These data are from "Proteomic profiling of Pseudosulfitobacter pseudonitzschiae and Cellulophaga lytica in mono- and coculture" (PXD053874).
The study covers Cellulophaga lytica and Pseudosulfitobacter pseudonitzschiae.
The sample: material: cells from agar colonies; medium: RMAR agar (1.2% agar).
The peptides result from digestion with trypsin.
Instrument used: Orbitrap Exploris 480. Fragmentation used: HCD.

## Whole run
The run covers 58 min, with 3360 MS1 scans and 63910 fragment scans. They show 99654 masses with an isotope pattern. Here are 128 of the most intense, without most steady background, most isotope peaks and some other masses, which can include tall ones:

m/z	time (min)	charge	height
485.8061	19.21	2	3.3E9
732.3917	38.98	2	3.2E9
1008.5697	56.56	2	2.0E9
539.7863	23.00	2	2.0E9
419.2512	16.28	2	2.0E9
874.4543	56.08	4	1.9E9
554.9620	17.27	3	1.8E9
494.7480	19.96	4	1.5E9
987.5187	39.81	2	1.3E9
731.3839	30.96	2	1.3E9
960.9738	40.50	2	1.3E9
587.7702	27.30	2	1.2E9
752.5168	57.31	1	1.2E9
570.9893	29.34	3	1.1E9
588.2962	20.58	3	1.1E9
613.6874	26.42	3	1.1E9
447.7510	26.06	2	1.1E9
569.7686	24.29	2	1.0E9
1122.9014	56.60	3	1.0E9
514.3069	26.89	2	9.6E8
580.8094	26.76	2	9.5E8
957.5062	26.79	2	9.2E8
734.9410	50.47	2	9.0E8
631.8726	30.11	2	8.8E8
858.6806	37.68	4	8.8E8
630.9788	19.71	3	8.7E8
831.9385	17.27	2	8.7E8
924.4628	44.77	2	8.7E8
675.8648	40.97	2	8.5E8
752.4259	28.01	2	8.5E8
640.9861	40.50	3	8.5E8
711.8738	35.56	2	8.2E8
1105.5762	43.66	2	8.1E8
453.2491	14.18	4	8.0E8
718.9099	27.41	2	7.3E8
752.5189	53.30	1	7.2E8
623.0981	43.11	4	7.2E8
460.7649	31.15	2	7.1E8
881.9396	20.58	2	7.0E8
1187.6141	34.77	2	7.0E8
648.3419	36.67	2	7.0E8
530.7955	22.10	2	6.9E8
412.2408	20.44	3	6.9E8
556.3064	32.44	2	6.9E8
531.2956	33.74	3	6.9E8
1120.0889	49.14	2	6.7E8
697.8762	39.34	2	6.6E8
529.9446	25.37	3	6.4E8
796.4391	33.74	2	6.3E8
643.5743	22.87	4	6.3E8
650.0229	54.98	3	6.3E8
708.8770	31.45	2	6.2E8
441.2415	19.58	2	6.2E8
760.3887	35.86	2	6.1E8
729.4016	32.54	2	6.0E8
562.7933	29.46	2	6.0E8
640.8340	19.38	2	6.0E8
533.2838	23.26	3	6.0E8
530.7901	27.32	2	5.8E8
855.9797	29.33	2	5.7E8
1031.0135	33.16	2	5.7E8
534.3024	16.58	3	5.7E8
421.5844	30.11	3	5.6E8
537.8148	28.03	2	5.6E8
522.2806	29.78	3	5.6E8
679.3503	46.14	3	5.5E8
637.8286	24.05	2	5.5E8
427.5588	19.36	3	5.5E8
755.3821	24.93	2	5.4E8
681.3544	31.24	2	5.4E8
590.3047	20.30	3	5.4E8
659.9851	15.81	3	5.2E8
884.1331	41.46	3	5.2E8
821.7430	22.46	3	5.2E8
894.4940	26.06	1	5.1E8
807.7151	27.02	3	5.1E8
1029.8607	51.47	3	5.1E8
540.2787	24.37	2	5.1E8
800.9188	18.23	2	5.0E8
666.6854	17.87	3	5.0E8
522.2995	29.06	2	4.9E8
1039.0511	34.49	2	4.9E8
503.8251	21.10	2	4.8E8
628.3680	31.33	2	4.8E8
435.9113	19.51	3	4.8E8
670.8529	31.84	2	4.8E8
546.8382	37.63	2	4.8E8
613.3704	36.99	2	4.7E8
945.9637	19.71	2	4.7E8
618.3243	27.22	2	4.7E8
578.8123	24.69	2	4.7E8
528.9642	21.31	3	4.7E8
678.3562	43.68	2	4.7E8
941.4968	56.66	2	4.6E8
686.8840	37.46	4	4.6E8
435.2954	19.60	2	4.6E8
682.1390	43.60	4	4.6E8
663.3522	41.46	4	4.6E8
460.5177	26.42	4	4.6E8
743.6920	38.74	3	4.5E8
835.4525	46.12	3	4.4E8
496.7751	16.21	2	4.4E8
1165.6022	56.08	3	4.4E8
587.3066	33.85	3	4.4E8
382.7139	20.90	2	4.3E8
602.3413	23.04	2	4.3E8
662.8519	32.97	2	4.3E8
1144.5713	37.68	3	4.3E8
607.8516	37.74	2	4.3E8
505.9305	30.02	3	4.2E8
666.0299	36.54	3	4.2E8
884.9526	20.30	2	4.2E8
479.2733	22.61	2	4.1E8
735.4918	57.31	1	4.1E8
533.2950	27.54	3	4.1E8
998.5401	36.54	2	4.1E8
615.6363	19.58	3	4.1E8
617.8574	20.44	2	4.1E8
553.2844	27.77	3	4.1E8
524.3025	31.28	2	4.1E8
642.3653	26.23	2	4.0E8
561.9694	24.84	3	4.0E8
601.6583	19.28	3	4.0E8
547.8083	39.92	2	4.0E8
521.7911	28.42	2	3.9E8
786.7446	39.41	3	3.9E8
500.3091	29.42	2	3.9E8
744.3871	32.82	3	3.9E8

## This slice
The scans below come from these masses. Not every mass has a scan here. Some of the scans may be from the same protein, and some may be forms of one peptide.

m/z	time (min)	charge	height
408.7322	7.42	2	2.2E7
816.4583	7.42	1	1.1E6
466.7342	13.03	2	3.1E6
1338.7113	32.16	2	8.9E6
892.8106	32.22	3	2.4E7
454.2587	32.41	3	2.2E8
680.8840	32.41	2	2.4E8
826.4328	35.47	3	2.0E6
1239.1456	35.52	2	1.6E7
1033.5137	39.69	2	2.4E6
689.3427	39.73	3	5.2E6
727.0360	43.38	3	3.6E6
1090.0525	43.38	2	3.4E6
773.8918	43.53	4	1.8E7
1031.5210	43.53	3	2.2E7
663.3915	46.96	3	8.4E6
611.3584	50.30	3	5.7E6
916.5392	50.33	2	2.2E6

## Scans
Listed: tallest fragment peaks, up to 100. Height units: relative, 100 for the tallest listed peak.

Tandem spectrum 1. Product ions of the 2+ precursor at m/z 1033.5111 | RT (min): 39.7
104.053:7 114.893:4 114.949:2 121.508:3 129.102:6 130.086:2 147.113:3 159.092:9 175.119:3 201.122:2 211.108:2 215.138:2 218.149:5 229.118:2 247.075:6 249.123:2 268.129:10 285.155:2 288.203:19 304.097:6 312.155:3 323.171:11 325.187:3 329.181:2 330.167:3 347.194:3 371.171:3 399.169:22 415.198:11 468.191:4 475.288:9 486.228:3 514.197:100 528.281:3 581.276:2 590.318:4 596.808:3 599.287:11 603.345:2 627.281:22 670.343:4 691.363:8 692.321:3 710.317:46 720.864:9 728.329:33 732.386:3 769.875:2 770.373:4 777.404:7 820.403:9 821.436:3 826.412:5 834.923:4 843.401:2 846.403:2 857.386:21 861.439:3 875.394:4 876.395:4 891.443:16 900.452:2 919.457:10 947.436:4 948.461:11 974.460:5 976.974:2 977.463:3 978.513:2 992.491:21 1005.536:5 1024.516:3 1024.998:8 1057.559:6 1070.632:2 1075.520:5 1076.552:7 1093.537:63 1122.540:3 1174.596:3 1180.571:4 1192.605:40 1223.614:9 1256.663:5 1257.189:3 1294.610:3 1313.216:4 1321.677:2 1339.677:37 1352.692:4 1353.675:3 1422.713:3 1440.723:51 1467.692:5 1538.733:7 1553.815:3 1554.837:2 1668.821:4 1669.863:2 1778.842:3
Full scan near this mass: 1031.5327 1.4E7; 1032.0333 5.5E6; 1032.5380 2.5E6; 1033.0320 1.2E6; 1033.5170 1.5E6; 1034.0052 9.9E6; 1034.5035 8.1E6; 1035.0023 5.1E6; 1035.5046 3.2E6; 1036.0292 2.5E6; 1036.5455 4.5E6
Peptide call: IDWLADEFKSEESIDLR
Conf.: 0.99
From: Chaperone protein DnaK (dnaK, F0RAD4)
Peak assignments: 175.119 [y1]; 288.203 [y2]; 603.345 [y5]; 732.386 [y6]; 861.439 [y7]; 948.461 [y8]; 1076.552 [y9]; 1223.614 [y10]; 1352.692 [y11]; 1467.692 [y12]; 1538.733 [y13]; 769.875 [y13++]; 826.412 [y14++]; 919.457 [y15++]; 976.974 [y16++]; 229.118 [b2]; 415.198 [b3]; 528.281 [b4]; 843.401 [b7]; 1778.842 [b15]; 211.108 [b2-H2O]; 201.122 [a2]; 1024.516 [prec-H2O++]; 1024.998 [prec-NH3++]; 159.092 [W immonium]; 770.373 [y13++ isotope]

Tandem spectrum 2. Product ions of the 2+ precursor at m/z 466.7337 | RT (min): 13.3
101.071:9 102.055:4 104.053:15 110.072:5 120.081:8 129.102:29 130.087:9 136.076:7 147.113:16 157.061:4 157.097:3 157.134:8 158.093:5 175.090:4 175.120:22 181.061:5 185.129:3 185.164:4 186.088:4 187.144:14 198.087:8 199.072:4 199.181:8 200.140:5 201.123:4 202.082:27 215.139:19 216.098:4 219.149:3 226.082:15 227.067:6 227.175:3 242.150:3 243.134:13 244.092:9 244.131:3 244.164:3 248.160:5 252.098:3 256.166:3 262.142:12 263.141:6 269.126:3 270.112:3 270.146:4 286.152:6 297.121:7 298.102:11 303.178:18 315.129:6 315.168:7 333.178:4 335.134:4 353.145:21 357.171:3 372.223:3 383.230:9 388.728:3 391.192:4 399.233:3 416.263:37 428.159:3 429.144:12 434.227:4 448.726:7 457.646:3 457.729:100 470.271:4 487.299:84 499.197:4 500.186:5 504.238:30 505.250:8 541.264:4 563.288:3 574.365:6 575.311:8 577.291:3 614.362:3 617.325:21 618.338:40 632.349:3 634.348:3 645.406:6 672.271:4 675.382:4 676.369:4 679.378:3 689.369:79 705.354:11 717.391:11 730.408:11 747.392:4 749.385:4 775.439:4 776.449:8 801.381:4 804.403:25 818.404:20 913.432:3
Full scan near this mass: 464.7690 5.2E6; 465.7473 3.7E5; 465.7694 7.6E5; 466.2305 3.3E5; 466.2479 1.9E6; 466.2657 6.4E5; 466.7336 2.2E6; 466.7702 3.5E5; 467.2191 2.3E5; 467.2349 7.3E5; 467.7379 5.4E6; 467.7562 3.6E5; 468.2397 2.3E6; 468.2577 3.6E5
Peptide call: QDAMALQR
Conf.: 0.99
From: Chaperone protein DnaK (dnaK, F0RAD4)
Peak assignments: 175.120 [y1]; 303.178 [y2]; 416.263 [y3]; 487.299 [y4]; 618.338 [y5]; 689.369 [y6]; 804.403 [y7]; 244.092 [b2]; 315.129 [b3]; 158.093 [y1-NH3]; 286.152 [y2-NH3]; 399.233 [y3-NH3]; 470.271 [y4-NH3]; 226.082 [b2-H2O]; 227.067 [b2-NH3]; 297.121 [b3-H2O]; 298.102 [b3-NH3]; 428.159 [b4-H2O]; 429.144 [b4-NH3]; 499.197 [b5-H2O]; 500.186 [b5-NH3]; 101.071 [a1]; 216.098 [a2]; 457.729 [prec-H2O++]; 157.134 [AL-CO internal]; 185.129 [AL internal]; 242.150 [LQ internal]; 104.053 [M immonium]

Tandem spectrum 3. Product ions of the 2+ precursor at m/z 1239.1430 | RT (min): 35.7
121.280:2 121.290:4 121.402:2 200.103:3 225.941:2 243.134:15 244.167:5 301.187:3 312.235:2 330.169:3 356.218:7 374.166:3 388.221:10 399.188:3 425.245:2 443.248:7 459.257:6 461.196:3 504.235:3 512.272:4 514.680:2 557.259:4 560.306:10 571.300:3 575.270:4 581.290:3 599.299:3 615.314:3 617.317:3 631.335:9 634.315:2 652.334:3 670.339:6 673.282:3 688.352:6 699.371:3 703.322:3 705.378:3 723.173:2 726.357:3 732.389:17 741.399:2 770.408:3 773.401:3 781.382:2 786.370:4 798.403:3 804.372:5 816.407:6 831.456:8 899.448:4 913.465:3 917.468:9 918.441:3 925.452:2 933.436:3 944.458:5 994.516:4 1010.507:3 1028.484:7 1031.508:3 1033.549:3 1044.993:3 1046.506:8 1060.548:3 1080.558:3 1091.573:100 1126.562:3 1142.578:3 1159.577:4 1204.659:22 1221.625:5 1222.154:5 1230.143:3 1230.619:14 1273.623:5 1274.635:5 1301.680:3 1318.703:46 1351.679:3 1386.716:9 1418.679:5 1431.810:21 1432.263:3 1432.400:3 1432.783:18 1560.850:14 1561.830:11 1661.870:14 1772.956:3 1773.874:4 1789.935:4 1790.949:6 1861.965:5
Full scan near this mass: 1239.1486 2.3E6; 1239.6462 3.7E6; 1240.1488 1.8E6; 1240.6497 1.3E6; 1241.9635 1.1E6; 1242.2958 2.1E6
Peptide call: IELSSSAQTEINLPYVTATASGPK
Conf.: 0.99
From: Chaperone protein DnaK (dnaK, F0RAD4)
Peak assignments: 244.167 [y2]; 301.187 [y3]; 388.221 [y4]; 459.257 [y5]; 560.306 [y6]; 631.335 [y7]; 732.389 [y8]; 831.456 [y9]; 994.516 [y10]; 1091.573 [y11]; 1204.659 [y12]; 1318.703 [y13]; 1431.810 [y14]; 1560.850 [y15]; 1661.870 [y16]; 1789.935 [y17]; 243.134 [b2]; 356.218 [b3]; 443.248 [b4]; 617.317 [b6]; 688.352 [b7]; 816.407 [b8]; 917.468 [b9]; 1046.506 [b10]; 1159.577 [b11]; 1273.623 [b12]; 1386.716 [b13]; 1301.680 [y13-NH3]; 425.245 [b4-H2O]; 512.272 [b5-H2O]; 599.299 [b6-H2O]; 670.339 [b7-H2O]; 798.403 [b8-H2O]; 899.448 [b9-H2O]; 1028.484 [b10-H2O]; 1142.578 [b11-NH3]; 1230.143 [prec-H2O++]; 1230.619 [prec-NH3++]; 200.103 [AQ internal]; 330.169 [ELS internal]; 374.166 [SSAQ internal]; 1274.635 [b12 isotope]; 1790.949 [y17 isotope]

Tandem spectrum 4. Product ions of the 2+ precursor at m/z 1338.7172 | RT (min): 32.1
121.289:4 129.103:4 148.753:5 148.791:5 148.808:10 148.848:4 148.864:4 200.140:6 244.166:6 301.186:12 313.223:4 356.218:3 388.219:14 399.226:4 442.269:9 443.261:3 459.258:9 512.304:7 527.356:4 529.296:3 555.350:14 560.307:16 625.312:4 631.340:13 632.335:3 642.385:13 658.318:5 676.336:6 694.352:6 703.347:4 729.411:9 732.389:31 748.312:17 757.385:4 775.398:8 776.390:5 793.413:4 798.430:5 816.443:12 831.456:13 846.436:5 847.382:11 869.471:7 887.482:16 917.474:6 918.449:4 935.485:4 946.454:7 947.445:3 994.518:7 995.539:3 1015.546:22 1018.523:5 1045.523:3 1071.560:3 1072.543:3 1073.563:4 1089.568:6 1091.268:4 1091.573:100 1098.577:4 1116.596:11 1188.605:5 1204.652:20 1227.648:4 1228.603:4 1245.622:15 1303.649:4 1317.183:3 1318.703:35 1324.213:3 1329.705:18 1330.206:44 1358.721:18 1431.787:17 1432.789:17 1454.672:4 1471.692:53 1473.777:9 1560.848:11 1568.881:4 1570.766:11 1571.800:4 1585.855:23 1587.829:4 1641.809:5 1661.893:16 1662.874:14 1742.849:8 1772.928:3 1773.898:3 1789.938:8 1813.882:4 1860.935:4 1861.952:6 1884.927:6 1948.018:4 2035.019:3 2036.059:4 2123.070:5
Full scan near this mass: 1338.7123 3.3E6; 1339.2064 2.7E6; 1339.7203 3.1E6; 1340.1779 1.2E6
Relative to scan 3, this peptide measures about 199.15 Da heavier. Recurring here: scan 3's y10, y11, y12, y13, y14, y15, y16 and y17. Moved by the same mass: that scan's b4 to 642.385 (b6 here), b7 to 887.482 (b9 here), b8 to 1015.546 (b10 here), b9 to 1116.596 (b11 here), b11 to 1358.721 (b13 here).
Peptide call: AKIELSSSAQTEINLPYVTATASGPK
Conf.: 0.99
From: Chaperone protein DnaK (dnaK, F0RAD4)
Peak assignments: 244.166 [y2]; 301.186 [y3]; 388.219 [y4]; 459.258 [y5]; 560.307 [y6]; 631.340 [y7]; 732.389 [y8]; 831.456 [y9]; 994.518 [y10]; 1091.573 [y11]; 1204.652 [y12]; 1318.703 [y13]; 1431.787 [y14]; 1560.848 [y15]; 1661.893 [y16]; 1789.938 [y17]; 1860.935 [y18]; 1948.018 [y19]; 2035.019 [y20]; 200.140 [b2]; 313.223 [b3]; 442.269 [b4]; 555.350 [b5]; 642.385 [b6]; 729.411 [b7]; 816.443 [b8]; 887.482 [b9]; 1015.546 [b10]; 1116.596 [b11]; 1245.622 [b12]; 1358.721 [b13]; 1585.855 [b15]; 793.413 [b15++]; 1188.605 [b23++]; 129.103 [y1-H2O]; 1073.563 [y11-H2O]; 1772.928 [y17-NH3]; 798.430 [b8-H2O]; 869.471 [b9-H2O]; 1098.577 [b11-H2O]; 1228.603 [b12-NH3]; 527.356 [a5]; 1329.705 [prec-H2O++]; 1330.206 [prec-NH3++]; 356.218 [IEL internal]; 1432.789 [y14 isotope]; 1861.952 [y18 isotope]
Probably mixed in: TIYTNTVAATAVPAEEVVVNNDEEK, 2+, precursor 1339.16. Ions: 748.312 [y6]; 847.382 [y7]; 935.485 [b9]; 946.454 [y8]; 1045.523 [y9]; 1471.692 [y13]; 1570.766 [y14]; 1742.849 [y16]; 1813.882 [y17]; 1884.927 [y18]

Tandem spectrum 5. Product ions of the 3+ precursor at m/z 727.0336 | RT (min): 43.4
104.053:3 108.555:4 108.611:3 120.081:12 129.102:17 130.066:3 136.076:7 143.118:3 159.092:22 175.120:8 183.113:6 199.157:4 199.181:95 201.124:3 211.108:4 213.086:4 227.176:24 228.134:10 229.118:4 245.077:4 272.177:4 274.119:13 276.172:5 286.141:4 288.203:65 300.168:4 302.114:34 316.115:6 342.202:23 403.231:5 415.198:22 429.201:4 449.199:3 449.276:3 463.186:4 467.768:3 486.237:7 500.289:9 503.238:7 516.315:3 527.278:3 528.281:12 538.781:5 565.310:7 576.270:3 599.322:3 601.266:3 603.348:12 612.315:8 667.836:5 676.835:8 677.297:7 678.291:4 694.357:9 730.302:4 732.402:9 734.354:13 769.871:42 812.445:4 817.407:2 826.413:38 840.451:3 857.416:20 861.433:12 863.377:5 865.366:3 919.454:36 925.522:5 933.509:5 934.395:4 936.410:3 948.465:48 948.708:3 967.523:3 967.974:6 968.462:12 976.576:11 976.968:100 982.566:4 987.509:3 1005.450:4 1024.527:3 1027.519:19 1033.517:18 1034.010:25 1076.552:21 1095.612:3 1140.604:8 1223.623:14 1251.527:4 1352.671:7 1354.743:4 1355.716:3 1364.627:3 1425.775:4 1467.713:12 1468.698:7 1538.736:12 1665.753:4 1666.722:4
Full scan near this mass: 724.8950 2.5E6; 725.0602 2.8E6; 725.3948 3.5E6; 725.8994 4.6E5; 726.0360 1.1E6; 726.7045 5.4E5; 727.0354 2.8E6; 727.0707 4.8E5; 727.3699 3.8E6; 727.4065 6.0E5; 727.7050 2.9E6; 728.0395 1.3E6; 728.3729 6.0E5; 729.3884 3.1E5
Against scan 1, the neutral mass is about 113.07 Da heavier. Shared peaks include that scan's y9, y10, y11, y13, y13++, y14++, y15++ and y16++. Shifted by that mass: scan 1's b3 to 528.281 (b4 here).
Peptide call: IIDWLADEFKSEESIDLR
Conf.: 0.90
From: Chaperone protein DnaK (dnaK, F0RAD4)
Peak assignments: 175.120 [y1]; 288.203 [y2]; 403.231 [y3]; 516.315 [y4]; 603.348 [y5]; 861.433 [y7]; 948.465 [y8]; 1076.552 [y9]; 538.781 [y9++]; 1223.623 [y10]; 612.315 [y10++]; 1352.671 [y11]; 676.835 [y11++]; 734.354 [y12++]; 1538.736 [y13]; 769.871 [y13++]; 826.413 [y14++]; 919.454 [y15++]; 976.968 [y16++]; 1033.517 [y17++]; 227.176 [b2]; 342.202 [b3]; 528.281 [b4]; 667.836 [y11-H2O++]; 817.407 [y14-H2O++]; 968.462 [y16-NH3++]; 199.181 [a2]; 500.289 [a4]; 183.113 [SI-H2O internal]; 201.124 [SI internal]; 229.118 [ID internal]; 245.077 [DE internal]; 274.119 [DW-CO internal]; 276.172 [FK internal]; 302.114 [DW internal]; 316.115 [ADE internal]; 415.198 [IDW internal]; 429.201 [LADE internal]; 463.186 [ADEF internal]; 486.237 [DWLA internal]; 120.081 [F immonium]; 159.092 [W immonium]; 1034.010 [y17++ isotope]
Probably mixed in: INPDVSKATLLGIYENLYR, 3+, precursor 727.07. Ions: 228.134 [b2]; 565.310 [y4]; 694.357 [y5]; 857.416 [y6]; 1027.519 [y8]; 1140.604 [y9]; 1354.743 [y11]; 1425.775 [y12]

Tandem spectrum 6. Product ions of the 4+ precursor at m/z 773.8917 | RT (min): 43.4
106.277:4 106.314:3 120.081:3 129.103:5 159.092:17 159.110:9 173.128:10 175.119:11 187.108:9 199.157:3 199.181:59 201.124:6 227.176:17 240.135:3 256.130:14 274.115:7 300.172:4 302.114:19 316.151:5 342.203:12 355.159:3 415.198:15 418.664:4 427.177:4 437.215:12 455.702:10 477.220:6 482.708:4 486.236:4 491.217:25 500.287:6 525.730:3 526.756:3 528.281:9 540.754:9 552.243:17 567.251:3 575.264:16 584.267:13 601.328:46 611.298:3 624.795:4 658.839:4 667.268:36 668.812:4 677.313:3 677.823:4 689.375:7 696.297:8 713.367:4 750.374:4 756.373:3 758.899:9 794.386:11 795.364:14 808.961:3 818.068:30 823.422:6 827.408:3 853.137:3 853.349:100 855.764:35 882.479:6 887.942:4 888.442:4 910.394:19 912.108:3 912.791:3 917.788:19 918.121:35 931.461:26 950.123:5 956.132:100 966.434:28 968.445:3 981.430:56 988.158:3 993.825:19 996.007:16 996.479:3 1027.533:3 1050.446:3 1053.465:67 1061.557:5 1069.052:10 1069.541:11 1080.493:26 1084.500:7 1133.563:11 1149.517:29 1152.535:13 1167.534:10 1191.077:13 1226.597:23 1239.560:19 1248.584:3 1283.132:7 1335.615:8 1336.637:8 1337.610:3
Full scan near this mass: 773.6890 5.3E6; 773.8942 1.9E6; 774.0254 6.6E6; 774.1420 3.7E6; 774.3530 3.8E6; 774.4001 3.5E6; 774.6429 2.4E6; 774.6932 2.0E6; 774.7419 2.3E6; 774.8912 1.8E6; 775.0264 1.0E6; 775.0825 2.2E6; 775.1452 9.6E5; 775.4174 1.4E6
Compared with scan 5, the neutral mass is about 913.46 Da heavier. The peaks in common include that scan's b2, b3, b4 and y1. Shifted by that mass, divided by the ion's charge: scan 5's y11++ to 1133.563 (y19++ here), y12++ to 1191.077 (y20++ here), y13++ to 1226.597 (y21++ here), y14++ to 1283.132 (y22++ here).
Peptide call: IIDWLADEFKSEESIDLRQDAMALQR
Conf.: 0.99
From: Chaperone protein DnaK (dnaK, F0RAD4)
Peak assignments: 175.119 [y1]; 689.375 [y6]; 601.328 [y10++]; 658.839 [y11++]; 758.899 [y13++]; 823.422 [y14++]; 887.942 [y15++]; 931.461 [y16++]; 1133.563 [y19++]; 1191.077 [y20++]; 794.386 [y20+++]; 1226.597 [y21++]; 818.068 [y21+++]; 1283.132 [y22++]; 855.764 [y22+++]; 917.788 [y23+++]; 956.132 [y24+++]; 993.825 [y25+++]; 227.176 [b2]; 342.203 [b3]; 528.281 [b4]; 199.181 [a2]; 500.287 [a4]; 316.151 [SID internal]; 415.198 [IDW internal]; 486.236 [DWLA internal]; 120.081 [F immonium]; 159.092 [W immonium]; 888.442 [y15++ isotope]; 918.121 [y23+++ isotope]

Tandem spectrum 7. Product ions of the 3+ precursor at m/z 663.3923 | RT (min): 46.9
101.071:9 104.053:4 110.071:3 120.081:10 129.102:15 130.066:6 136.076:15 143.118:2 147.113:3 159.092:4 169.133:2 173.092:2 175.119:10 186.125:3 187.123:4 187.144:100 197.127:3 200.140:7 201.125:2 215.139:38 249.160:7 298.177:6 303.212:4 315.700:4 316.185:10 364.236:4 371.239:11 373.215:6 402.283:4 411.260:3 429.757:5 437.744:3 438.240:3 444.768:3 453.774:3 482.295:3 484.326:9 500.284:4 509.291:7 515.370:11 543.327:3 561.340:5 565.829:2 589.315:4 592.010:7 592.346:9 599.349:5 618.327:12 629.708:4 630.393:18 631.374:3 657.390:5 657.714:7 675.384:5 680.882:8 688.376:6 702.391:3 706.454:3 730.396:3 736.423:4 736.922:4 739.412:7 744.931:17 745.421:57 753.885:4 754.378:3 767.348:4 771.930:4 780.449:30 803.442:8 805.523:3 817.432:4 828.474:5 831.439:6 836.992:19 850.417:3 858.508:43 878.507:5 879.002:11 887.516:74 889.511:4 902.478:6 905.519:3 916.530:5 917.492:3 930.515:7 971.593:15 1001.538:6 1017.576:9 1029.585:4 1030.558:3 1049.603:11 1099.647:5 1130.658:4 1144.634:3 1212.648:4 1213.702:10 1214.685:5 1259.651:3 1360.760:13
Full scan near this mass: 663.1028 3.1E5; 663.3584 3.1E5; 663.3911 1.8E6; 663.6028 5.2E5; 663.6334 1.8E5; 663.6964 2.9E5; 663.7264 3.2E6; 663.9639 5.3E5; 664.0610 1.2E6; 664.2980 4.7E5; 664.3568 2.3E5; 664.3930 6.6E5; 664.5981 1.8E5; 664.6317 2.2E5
Peptide call: TLTLAKFNQLIDDLVKR
Conf.: 0.99
From: Chaperone protein DnaK (dnaK, F0RAD4)
Peak assignments: 175.119 [y1]; 303.212 [y2]; 402.283 [y3]; 515.370 [y4]; 630.393 [y5]; 315.700 [y5++]; 745.421 [y6]; 373.215 [y6++]; 858.508 [y7]; 429.757 [y7++]; 971.593 [y8]; 1099.647 [y9]; 1213.702 [y10]; 1360.760 [y11]; 680.882 [y11++]; 744.931 [y12++]; 780.449 [y13++]; 836.992 [y14++]; 887.516 [y15++]; 592.010 [y15+++]; 629.708 [y16+++]; 215.139 [b2]; 316.185 [b3]; 889.511 [b8]; 1017.576 [b9]; 509.291 [b9++]; 1130.658 [b10]; 565.829 [b10++]; 736.423 [y12-NH3++]; 771.930 [y13-NH3++]; 828.474 [y14-NH3++]; 878.507 [y15-H2O++]; 879.002 [y15-NH3++]; 197.127 [b2-H2O]; 298.177 [b3-H2O]; 411.260 [b4-H2O]; 482.295 [b5-H2O]; 500.284 [b9-H2O++]; 187.144 [a2]; 657.390 [prec-H2O+++]; 657.714 [prec-NH3+++]; 200.140 [AK internal]; 101.071 [Q immonium]; 120.081 [F immonium]; 592.346 [y15+++ isotope]; 736.922 [y12-NH3++ isotope]

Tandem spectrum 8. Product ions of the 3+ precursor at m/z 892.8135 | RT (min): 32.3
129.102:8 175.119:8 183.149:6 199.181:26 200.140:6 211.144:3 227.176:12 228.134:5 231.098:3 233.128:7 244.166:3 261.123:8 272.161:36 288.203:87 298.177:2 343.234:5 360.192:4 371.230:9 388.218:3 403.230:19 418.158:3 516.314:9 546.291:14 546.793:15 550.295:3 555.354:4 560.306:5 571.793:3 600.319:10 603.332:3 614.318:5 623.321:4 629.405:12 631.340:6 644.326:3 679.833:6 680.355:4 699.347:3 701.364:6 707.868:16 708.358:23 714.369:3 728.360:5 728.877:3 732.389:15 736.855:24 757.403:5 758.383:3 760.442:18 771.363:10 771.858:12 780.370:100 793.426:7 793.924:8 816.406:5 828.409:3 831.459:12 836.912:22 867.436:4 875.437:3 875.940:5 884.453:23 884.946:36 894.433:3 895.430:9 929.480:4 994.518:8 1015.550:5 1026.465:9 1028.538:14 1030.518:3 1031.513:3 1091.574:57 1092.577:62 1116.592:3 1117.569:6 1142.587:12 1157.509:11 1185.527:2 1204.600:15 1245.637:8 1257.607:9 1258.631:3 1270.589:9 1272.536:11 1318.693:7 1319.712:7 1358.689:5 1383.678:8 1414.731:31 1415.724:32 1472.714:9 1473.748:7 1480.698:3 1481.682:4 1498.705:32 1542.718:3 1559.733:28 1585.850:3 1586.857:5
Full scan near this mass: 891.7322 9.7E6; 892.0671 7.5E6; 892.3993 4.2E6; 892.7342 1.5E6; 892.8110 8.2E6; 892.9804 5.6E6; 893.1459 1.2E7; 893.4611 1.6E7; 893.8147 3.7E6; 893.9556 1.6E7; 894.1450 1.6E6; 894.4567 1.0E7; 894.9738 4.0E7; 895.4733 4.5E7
The same neutral mass as scan 4, in a different charge state and at about the same time. Recurring here: that scan's y4, y6, y7, y8, y9, y10, y11 and y13.
Peptide call: AKIELSSSAQTEINLPYVTATASGPK
Conf.: 0.99
From: Chaperone protein DnaK (dnaK, F0RAD4)
Peak assignments: 244.166 [y2]; 388.218 [y4]; 560.306 [y6]; 631.340 [y7]; 732.389 [y8]; 831.459 [y9]; 994.518 [y10]; 1091.574 [y11]; 546.291 [y11++]; 1318.693 [y13]; 200.140 [b2]; 555.354 [b5]; 1015.550 [b10]; 1116.592 [b11]; 1245.637 [b12]; 623.321 [b12++]; 1585.850 [b15]; 793.426 [b15++]; 129.102 [y1-H2O]; 614.318 [y7-NH3]; 546.793 [y11++ isotope]; 793.924 [b15++ isotope]; 1092.577 [y11 isotope]; 1586.857 [b15 isotope]
Probably mixed in: IISGGTDNHMMLIDLR, 2+, precursor 893.45. Ions: 175.119 [y1]; 227.176 [b2]; 288.203 [y2]; 371.230 [b4]; 403.230 [y3]; 516.314 [y4]; 644.326 [b7]; 760.442 [y6]; 895.430 [b9]; 1026.465 [b10]; 1028.538 [y8]; 1142.587 [y9]; 1157.509 [b11]; 1257.607 [y10]; 1270.589 [b12]; 1383.678 [b13]; 1498.705 [b14]; 1559.733 [y14]

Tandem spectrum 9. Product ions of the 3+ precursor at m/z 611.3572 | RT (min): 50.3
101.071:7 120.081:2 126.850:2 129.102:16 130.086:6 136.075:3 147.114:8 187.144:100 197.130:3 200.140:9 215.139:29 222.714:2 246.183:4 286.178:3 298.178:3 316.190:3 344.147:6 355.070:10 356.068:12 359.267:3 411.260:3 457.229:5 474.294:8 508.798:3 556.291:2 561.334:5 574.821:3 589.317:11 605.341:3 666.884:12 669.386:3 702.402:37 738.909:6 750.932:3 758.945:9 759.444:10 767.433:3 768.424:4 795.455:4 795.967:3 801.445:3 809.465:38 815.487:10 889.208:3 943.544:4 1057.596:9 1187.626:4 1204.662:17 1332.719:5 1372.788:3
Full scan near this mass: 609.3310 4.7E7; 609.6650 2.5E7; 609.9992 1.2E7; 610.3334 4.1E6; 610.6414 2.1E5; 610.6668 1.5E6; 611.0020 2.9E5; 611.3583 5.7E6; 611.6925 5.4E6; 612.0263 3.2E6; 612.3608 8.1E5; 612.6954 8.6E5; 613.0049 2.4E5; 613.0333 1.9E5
Relative to scan 7, this peptide measures about 156.11 Da lighter. Recurring here: that scan's b2 and b3. Shifted by that mass: scan 7's y3 to 246.183 (y2 here), y4 to 359.267 (y3 here), y5 to 474.294 (y4 here), y6 to 589.317 (y5 here), y7 to 702.402 (y6 here).
Peptide call: TLTLAKFNQLIDDLVK
Conf.: 0.99
From: Chaperone protein DnaK (dnaK, F0RAD4)
Peak assignments: 147.114 [y1]; 246.183 [y2]; 359.267 [y3]; 474.294 [y4]; 589.317 [y5]; 702.402 [y6]; 815.487 [y7]; 943.544 [y8]; 1057.596 [y9]; 1204.662 [y10]; 666.884 [y11++]; 758.945 [y13++]; 809.465 [y14++]; 215.139 [b2]; 316.190 [b3]; 129.102 [y1-H2O]; 130.086 [y1-NH3]; 1187.626 [y10-NH3]; 197.130 [b2-H2O]; 298.178 [b3-H2O]; 411.260 [b4-H2O]; 187.144 [a2]; 200.140 [AK internal]; 286.178 [TLA internal]; 344.147 [IDD internal]; 457.229 [LIDD internal]; 101.071 [Q immonium]; 120.081 [F immonium]; 759.444 [y13++ isotope]

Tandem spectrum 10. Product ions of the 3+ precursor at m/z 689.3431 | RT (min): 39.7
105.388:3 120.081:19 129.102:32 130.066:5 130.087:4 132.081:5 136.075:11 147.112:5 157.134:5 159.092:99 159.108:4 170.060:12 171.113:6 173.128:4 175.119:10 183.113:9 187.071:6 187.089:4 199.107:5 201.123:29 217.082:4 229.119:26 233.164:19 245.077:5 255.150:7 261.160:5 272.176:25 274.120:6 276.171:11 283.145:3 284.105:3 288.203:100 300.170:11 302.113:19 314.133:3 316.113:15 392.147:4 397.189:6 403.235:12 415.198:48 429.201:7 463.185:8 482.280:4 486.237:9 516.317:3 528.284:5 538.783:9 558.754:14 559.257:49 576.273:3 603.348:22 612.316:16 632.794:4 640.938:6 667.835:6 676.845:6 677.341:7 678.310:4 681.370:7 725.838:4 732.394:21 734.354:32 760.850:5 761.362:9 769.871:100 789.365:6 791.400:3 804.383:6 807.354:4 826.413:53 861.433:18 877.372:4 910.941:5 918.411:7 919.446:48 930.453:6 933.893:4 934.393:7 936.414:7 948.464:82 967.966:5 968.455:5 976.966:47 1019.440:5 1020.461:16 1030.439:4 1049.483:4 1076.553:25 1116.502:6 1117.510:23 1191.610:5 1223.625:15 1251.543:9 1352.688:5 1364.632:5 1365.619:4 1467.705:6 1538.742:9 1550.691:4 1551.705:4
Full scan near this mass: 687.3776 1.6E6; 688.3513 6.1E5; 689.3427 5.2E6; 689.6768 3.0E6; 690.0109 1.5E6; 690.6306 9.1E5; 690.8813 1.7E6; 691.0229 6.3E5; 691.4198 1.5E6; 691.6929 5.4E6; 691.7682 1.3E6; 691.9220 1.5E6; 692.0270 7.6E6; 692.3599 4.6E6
The same neutral mass as scan 1, at another charge and at about the same time. The peaks in common include scan 1's y10, y11, y12, y13, y13++, y14++, y15++ and y16++.
Peptide call: IDWLADEFKSEESIDLR
Conf.: 0.99
From: Chaperone protein DnaK (dnaK, F0RAD4)
Peak assignments: 175.119 [y1]; 288.203 [y2]; 403.235 [y3]; 516.317 [y4]; 603.348 [y5]; 732.394 [y6]; 861.433 [y7]; 948.464 [y8]; 1076.553 [y9]; 538.783 [y9++]; 1223.625 [y10]; 612.316 [y10++]; 1352.688 [y11]; 676.845 [y11++]; 1467.705 [y12]; 734.354 [y12++]; 1538.742 [y13]; 769.871 [y13++]; 826.413 [y14++]; 919.446 [y15++]; 976.966 [y16++]; 229.119 [b2]; 415.198 [b3]; 528.284 [b4]; 1550.691 [b13]; 930.453 [y8-H2O]; 667.835 [y11-H2O++]; 725.838 [y12-NH3++]; 761.362 [y13-NH3++]; 910.941 [y15-NH3++]; 967.966 [y16-H2O++]; 968.455 [y16-NH3++]; 397.189 [b3-H2O]; 201.123 [a2]; 187.071 [AD internal]; 217.082 [SE internal]; 245.077 [DE internal]; 272.176 [WL-CO internal]; 274.120 [DW-CO internal]; 276.171 [FK internal]; 300.170 [WL internal]; 302.113 [DW internal]; 316.113 [ADE internal]; 392.147 [DEF internal]; 429.201 [LADE internal]; 463.185 [ADEF internal]; 486.237 [DWLA internal]; 120.081 [F immonium]; 159.092 [W immonium]; 677.341 [y11++ isotope]; 1551.705 [b13 isotope]

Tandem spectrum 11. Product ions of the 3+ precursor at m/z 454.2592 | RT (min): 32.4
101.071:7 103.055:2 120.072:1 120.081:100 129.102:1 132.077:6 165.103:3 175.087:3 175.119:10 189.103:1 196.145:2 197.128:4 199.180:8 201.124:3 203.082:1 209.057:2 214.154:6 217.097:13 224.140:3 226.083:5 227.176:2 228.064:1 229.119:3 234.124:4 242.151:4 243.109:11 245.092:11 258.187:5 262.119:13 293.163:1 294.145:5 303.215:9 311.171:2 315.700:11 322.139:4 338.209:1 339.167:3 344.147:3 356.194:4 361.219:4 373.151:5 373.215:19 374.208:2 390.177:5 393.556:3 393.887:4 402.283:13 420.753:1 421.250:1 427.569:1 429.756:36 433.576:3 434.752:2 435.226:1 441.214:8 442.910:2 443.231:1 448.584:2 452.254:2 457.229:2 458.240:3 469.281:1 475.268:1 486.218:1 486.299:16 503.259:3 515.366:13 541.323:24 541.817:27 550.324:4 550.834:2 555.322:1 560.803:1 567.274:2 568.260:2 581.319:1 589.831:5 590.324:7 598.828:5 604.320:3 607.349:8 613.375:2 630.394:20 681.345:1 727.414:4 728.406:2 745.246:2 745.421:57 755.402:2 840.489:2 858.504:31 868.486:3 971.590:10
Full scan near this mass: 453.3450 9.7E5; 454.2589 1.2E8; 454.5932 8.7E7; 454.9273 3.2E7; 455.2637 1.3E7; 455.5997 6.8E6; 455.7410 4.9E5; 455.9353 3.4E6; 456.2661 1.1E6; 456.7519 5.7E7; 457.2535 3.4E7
Compared with scan 7, this peptide measures about 627.40 Da lighter. The peaks in common include that scan's y4, y5, y5++, y6, y6++, y7, y7++ and y8. Shifted by that mass: scan 7's b8 to 262.119 (b2 here), b9 to 390.177 (b3 here), b10 to 503.259 (b4 here).
Peptide call: FNQLIDDLVKR
Conf.: 0.99
From: Chaperone protein DnaK (dnaK, F0RAD4)
Peak assignments: 175.119 [y1]; 303.215 [y2]; 402.283 [y3]; 515.366 [y4]; 258.187 [y4++]; 630.394 [y5]; 315.700 [y5++]; 745.421 [y6]; 373.215 [y6++]; 858.504 [y7]; 429.756 [y7++]; 971.590 [y8]; 486.299 [y8++]; 550.324 [y9++]; 607.349 [y10++]; 262.119 [b2]; 390.177 [b3]; 503.259 [b4]; 727.414 [y6-H2O]; 840.489 [y7-H2O]; 420.753 [y7-H2O++]; 541.323 [y9-H2O++]; 541.817 [y9-NH3++]; 245.092 [b2-NH3]; 373.151 [b3-NH3]; 234.124 [a2]; 475.268 [a4]; 448.584 [prec-NH3+++]; 199.180 [LI-CO internal]; 201.124 [ID-CO internal]; 214.154 [QL-CO internal]; 227.176 [LI internal]; 229.119 [ID internal]; 242.151 [QL internal]; 243.109 [NQ internal]; 344.147 [IDD internal]; 356.194 [NQL internal]; 457.229 [LIDD internal]; 469.281 [NQLI internal]; 101.071 [Q immonium]; 120.081 [F immonium]

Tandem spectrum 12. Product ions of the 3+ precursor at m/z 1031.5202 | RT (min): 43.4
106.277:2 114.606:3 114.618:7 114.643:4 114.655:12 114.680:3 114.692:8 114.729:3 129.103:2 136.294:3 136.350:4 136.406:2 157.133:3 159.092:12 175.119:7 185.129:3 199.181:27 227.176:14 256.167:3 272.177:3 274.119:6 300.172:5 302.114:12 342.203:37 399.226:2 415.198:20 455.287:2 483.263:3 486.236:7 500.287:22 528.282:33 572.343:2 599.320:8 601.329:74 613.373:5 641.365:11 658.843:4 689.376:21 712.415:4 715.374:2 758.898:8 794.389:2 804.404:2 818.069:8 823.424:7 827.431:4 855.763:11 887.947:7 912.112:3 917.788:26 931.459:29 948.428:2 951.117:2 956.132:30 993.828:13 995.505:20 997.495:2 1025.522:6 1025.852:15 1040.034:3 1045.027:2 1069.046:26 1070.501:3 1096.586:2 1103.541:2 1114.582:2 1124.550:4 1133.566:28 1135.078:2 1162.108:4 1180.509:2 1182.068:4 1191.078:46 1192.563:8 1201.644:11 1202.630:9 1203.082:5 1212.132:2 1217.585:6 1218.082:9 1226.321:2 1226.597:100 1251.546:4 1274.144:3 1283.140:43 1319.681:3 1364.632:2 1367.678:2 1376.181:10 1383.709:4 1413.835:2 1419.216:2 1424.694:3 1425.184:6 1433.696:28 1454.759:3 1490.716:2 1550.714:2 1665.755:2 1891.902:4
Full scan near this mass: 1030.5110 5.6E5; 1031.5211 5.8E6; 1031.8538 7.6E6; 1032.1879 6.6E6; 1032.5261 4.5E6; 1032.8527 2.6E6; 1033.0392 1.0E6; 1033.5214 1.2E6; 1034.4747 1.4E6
Same neutral mass as scan 6, in a different charge state and at about the same time. Shared peaks include scan 6's y16++, y19++, y20++, y21++, y22++, y23+++, y24+++ and y25+++.
Peptide call: IIDWLADEFKSEESIDLRQDAMALQR
Conf.: 0.99
From: Chaperone protein DnaK (dnaK, F0RAD4)
Peak assignments: 175.119 [y1]; 689.376 [y6]; 804.404 [y7]; 1201.644 [y10]; 601.329 [y10++]; 658.843 [y11++]; 715.374 [y12++]; 758.898 [y13++]; 823.424 [y14++]; 887.947 [y15++]; 931.459 [y16++]; 995.505 [y17++]; 1069.046 [y18++]; 1133.566 [y19++]; 1191.078 [y20++]; 1226.597 [y21++]; 1283.140 [y22++]; 1376.181 [y23++]; 917.788 [y23+++]; 1433.696 [y24++]; 956.132 [y24+++]; 993.828 [y25+++]; 227.176 [b2]; 342.203 [b3]; 528.282 [b4]; 641.365 [b5]; 827.431 [b7]; 1103.541 [b9]; 1891.902 [b16]; 1124.550 [y19-H2O++]; 1182.068 [y20-H2O++]; 1217.585 [y21-H2O++]; 1218.082 [y21-NH3++]; 1274.144 [y22-H2O++]; 1367.678 [y23-NH3++]; 1424.694 [y24-H2O++]; 1425.184 [y24-NH3++]; 199.181 [a2]; 500.287 [a4]; 613.373 [a5]; 1025.522 [prec-H2O+++]; 1025.852 [prec-NH3+++]; 157.133 [LA-CO internal]; 185.129 [LA internal]; 272.177 [WL-CO internal]; 274.119 [DW-CO internal]; 300.172 [WL internal]; 302.114 [DW internal]; 415.198 [IDW internal]; 486.236 [DWLA internal]; 159.092 [W immonium]

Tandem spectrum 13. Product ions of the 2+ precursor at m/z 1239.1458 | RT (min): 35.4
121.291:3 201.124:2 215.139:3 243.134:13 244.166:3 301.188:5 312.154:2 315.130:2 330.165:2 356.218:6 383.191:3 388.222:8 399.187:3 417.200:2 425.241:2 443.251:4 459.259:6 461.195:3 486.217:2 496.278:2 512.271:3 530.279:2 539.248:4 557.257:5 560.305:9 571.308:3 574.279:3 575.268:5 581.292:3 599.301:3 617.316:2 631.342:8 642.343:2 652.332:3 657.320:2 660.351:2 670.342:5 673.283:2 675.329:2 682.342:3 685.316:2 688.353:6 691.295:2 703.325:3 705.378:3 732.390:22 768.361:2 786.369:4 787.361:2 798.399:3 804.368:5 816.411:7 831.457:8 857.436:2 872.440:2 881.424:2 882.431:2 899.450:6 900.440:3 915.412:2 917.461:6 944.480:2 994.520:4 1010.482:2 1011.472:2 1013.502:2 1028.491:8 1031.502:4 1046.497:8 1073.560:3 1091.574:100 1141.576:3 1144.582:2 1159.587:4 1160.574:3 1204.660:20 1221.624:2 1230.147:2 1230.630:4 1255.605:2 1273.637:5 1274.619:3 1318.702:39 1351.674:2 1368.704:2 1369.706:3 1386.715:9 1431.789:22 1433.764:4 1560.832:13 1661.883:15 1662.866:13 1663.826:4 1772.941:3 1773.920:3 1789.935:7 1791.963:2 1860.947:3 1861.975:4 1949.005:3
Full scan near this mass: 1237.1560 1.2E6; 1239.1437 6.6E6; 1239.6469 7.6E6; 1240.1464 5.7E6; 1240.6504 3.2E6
Same precursor as scan 3 and at about the same time. Recurring here: that scan's y10, y11, y12, y13, y14, y15, y16 and y17.
Peptide call: IELSSSAQTEINLPYVTATASGPK
Conf.: 0.99
From: Chaperone protein DnaK (dnaK, F0RAD4)
Peak assignments: 244.166 [y2]; 301.188 [y3]; 388.222 [y4]; 459.259 [y5]; 560.305 [y6]; 631.342 [y7]; 732.390 [y8]; 831.457 [y9]; 994.520 [y10]; 1091.574 [y11]; 1204.660 [y12]; 1318.702 [y13]; 1431.789 [y14]; 1560.832 [y15]; 1661.883 [y16]; 1789.935 [y17]; 243.134 [b2]; 356.218 [b3]; 443.251 [b4]; 530.279 [b5]; 617.316 [b6]; 688.353 [b7]; 816.411 [b8]; 917.461 [b9]; 1046.497 [b10]; 1159.587 [b11]; 1273.637 [b12]; 1386.715 [b13]; 1073.560 [y11-H2O]; 425.241 [b4-H2O]; 512.271 [b5-H2O]; 599.301 [b6-H2O]; 670.342 [b7-H2O]; 798.399 [b8-H2O]; 899.450 [b9-H2O]; 900.440 [b9-NH3]; 1028.491 [b10-H2O]; 1141.576 [b11-H2O]; 1368.704 [b13-H2O]; 215.139 [a2]; 1230.147 [prec-H2O++]; 1230.630 [prec-NH3++]; 201.124 [LS internal]; 312.154 [ELS-H2O internal]; 330.165 [ELS internal]; 417.200 [ELSS internal]; 1369.706 [b13-H2O isotope]

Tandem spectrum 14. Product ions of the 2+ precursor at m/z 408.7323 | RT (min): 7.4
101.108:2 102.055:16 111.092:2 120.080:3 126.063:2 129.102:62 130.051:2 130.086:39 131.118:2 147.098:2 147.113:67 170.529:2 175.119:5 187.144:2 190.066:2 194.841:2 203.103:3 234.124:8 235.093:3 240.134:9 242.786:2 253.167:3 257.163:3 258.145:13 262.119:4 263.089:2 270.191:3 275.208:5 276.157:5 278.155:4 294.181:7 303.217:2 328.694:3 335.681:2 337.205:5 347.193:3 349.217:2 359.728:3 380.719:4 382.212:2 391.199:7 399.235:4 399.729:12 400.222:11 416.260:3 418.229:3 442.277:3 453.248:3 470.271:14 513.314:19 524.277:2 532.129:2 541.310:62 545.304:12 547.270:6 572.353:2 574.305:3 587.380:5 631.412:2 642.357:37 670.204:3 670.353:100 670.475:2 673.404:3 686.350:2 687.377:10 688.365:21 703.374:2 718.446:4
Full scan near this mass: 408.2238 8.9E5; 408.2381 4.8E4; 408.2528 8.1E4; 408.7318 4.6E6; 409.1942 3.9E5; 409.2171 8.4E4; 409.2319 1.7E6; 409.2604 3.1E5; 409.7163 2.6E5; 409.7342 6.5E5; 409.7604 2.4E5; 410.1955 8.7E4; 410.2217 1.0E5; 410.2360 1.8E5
Peptide call: LREAAEK
Conf.: 0.99
From: Chaperone protein DnaK (dnaK, F0RAD4)
Peak assignments: 147.113 [y1]; 276.157 [y2]; 347.193 [y3]; 418.229 [y4]; 547.270 [y5]; 703.374 [y6]; 270.191 [b2]; 399.235 [b3]; 470.271 [b4]; 541.310 [b5]; 670.353 [b6]; 335.681 [b6++]; 129.102 [y1-H2O]; 130.086 [y1-NH3]; 258.145 [y2-H2O]; 686.350 [y6-NH3]; 253.167 [b2-NH3]; 382.212 [b3-NH3]; 453.248 [b4-NH3]; 442.277 [a4]; 513.314 [a5]; 642.357 [a6]; 399.729 [prec-H2O++]; 400.222 [prec-NH3++]; 101.108 [K immonium]; 102.055 [E immonium]

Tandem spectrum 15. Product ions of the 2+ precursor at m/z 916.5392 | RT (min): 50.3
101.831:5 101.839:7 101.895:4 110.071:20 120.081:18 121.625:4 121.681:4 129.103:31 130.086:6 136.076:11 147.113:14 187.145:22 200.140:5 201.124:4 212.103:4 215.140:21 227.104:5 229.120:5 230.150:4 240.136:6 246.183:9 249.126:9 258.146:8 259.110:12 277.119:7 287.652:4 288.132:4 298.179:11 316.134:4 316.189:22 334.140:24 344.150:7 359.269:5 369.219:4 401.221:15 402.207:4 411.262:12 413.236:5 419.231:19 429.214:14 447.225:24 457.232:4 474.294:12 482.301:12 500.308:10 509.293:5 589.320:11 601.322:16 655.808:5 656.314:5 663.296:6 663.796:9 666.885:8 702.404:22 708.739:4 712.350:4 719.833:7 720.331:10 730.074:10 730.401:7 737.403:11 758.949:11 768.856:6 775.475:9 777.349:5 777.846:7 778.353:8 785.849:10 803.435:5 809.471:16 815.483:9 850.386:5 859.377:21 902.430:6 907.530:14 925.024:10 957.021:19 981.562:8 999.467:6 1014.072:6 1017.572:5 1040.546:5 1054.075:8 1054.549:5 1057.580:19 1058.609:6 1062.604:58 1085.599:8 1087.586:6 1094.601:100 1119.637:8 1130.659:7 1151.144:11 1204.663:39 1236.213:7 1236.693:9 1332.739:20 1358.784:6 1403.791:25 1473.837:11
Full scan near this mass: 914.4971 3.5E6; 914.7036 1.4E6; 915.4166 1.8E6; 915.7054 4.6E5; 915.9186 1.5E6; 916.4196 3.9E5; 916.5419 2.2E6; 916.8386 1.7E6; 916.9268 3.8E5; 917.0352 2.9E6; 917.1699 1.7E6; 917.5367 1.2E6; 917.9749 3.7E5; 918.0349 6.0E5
Same neutral mass as scan 9, at another charge and at about the same time. The peaks in common include scan 9's y5, y6, y7, y9, y10, y11++, y13++ and y14++.
Peptide call: TLTLAKFNQLIDDLVK
Conf.: 0.90
From: Chaperone protein DnaK (dnaK, F0RAD4)
Peak assignments: 147.113 [y1]; 246.183 [y2]; 359.269 [y3]; 474.294 [y4]; 589.320 [y5]; 702.404 [y6]; 815.483 [y7]; 1057.580 [y9]; 1204.663 [y10]; 1332.739 [y11]; 666.885 [y11++]; 1403.791 [y12]; 758.949 [y13++]; 809.471 [y14++]; 215.140 [b2]; 316.189 [b3]; 500.308 [b5]; 775.475 [b7]; 1017.572 [b9]; 509.293 [b9++]; 1130.659 [b10]; 1358.784 [b12]; 737.403 [b13++]; 129.103 [y1-H2O]; 130.086 [y1-NH3]; 298.179 [b3-H2O]; 411.262 [b4-H2O]; 482.301 [b5-H2O]; 187.145 [a2]; 907.530 [prec-H2O++]; 344.150 [IDD internal]; 457.232 [LIDD internal]; 120.081 [F immonium]

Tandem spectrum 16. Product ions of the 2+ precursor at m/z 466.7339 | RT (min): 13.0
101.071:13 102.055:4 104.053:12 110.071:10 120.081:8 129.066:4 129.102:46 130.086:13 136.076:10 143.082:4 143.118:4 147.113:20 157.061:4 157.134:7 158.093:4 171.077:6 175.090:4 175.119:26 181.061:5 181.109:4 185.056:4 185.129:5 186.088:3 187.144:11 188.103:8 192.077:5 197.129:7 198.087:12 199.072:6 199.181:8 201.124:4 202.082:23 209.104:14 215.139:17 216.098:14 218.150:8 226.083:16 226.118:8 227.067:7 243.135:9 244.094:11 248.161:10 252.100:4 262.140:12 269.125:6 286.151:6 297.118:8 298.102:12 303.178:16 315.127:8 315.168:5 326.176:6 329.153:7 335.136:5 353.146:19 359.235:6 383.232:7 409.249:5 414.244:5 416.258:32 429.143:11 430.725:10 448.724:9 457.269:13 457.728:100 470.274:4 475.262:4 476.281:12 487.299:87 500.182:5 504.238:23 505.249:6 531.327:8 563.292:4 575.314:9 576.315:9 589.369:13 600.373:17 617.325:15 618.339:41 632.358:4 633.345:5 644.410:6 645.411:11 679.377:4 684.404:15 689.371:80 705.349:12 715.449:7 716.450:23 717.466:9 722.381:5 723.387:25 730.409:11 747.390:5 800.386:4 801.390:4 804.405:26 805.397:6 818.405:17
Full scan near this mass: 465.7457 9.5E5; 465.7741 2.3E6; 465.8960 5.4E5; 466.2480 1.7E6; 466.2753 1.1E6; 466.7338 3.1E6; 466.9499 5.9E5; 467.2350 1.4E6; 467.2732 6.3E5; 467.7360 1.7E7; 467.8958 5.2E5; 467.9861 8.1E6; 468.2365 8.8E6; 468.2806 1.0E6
The same precursor as scan 2 and at about the same time. Recurring here: scan 2's b3, y1, y2, y3, y4, y5, y6 and y7.
Peptide call: QDAMALQR
Conf.: 0.99
From: Chaperone protein DnaK (dnaK, F0RAD4)
Peak assignments: 175.119 [y1]; 303.178 [y2]; 416.258 [y3]; 487.299 [y4]; 618.339 [y5]; 689.371 [y6]; 804.405 [y7]; 244.094 [b2]; 315.127 [b3]; 158.093 [y1-NH3]; 286.151 [y2-NH3]; 470.274 [y4-NH3]; 226.083 [b2-H2O]; 227.067 [b2-NH3]; 297.118 [b3-H2O]; 298.102 [b3-NH3]; 429.143 [b4-NH3]; 500.182 [b5-NH3]; 101.071 [a1]; 216.098 [a2]; 457.728 [prec-H2O++]; 157.134 [AL-CO internal]; 185.129 [AL internal]; 104.053 [M immonium]

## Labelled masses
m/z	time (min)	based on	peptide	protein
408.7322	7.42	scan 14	LREAAEK	dnaK
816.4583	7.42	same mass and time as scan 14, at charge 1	LREAAEK	dnaK
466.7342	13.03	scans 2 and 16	QDAMALQR	dnaK
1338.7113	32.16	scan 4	AKIELSSSAQTEINLPYVTATASGPK	dnaK
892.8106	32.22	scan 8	AKIELSSSAQTEINLPYVTATASGPK	dnaK
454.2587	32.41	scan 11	FNQLIDDLVKR	dnaK
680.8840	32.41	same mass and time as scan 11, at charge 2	FNQLIDDLVKR	dnaK
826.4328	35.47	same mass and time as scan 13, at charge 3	IELSSSAQTEINLPYVTATASGPK	dnaK
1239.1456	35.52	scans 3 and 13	IELSSSAQTEINLPYVTATASGPK	dnaK
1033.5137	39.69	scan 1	IDWLADEFKSEESIDLR	dnaK
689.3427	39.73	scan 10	IDWLADEFKSEESIDLR	dnaK
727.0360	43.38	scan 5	IIDWLADEFKSEESIDLR	dnaK
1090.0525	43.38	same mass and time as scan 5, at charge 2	IIDWLADEFKSEESIDLR	dnaK
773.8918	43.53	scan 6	IIDWLADEFKSEESIDLRQDAMALQR	dnaK
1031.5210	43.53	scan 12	IIDWLADEFKSEESIDLRQDAMALQR	dnaK
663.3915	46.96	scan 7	TLTLAKFNQLIDDLVKR	dnaK
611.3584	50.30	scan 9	TLTLAKFNQLIDDLVK	dnaK
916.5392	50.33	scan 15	TLTLAKFNQLIDDLVK	dnaK

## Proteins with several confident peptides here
- Scans 1, 2, 3, 4, 5, 6, 7, 8, 9, 10, 11, 12, 13, 14, 15 and 16: 10 peptides of Chaperone protein DnaK (dnaK, F0RAD4). These scans cover residues 230-288 and 293-309 of its 634 residues.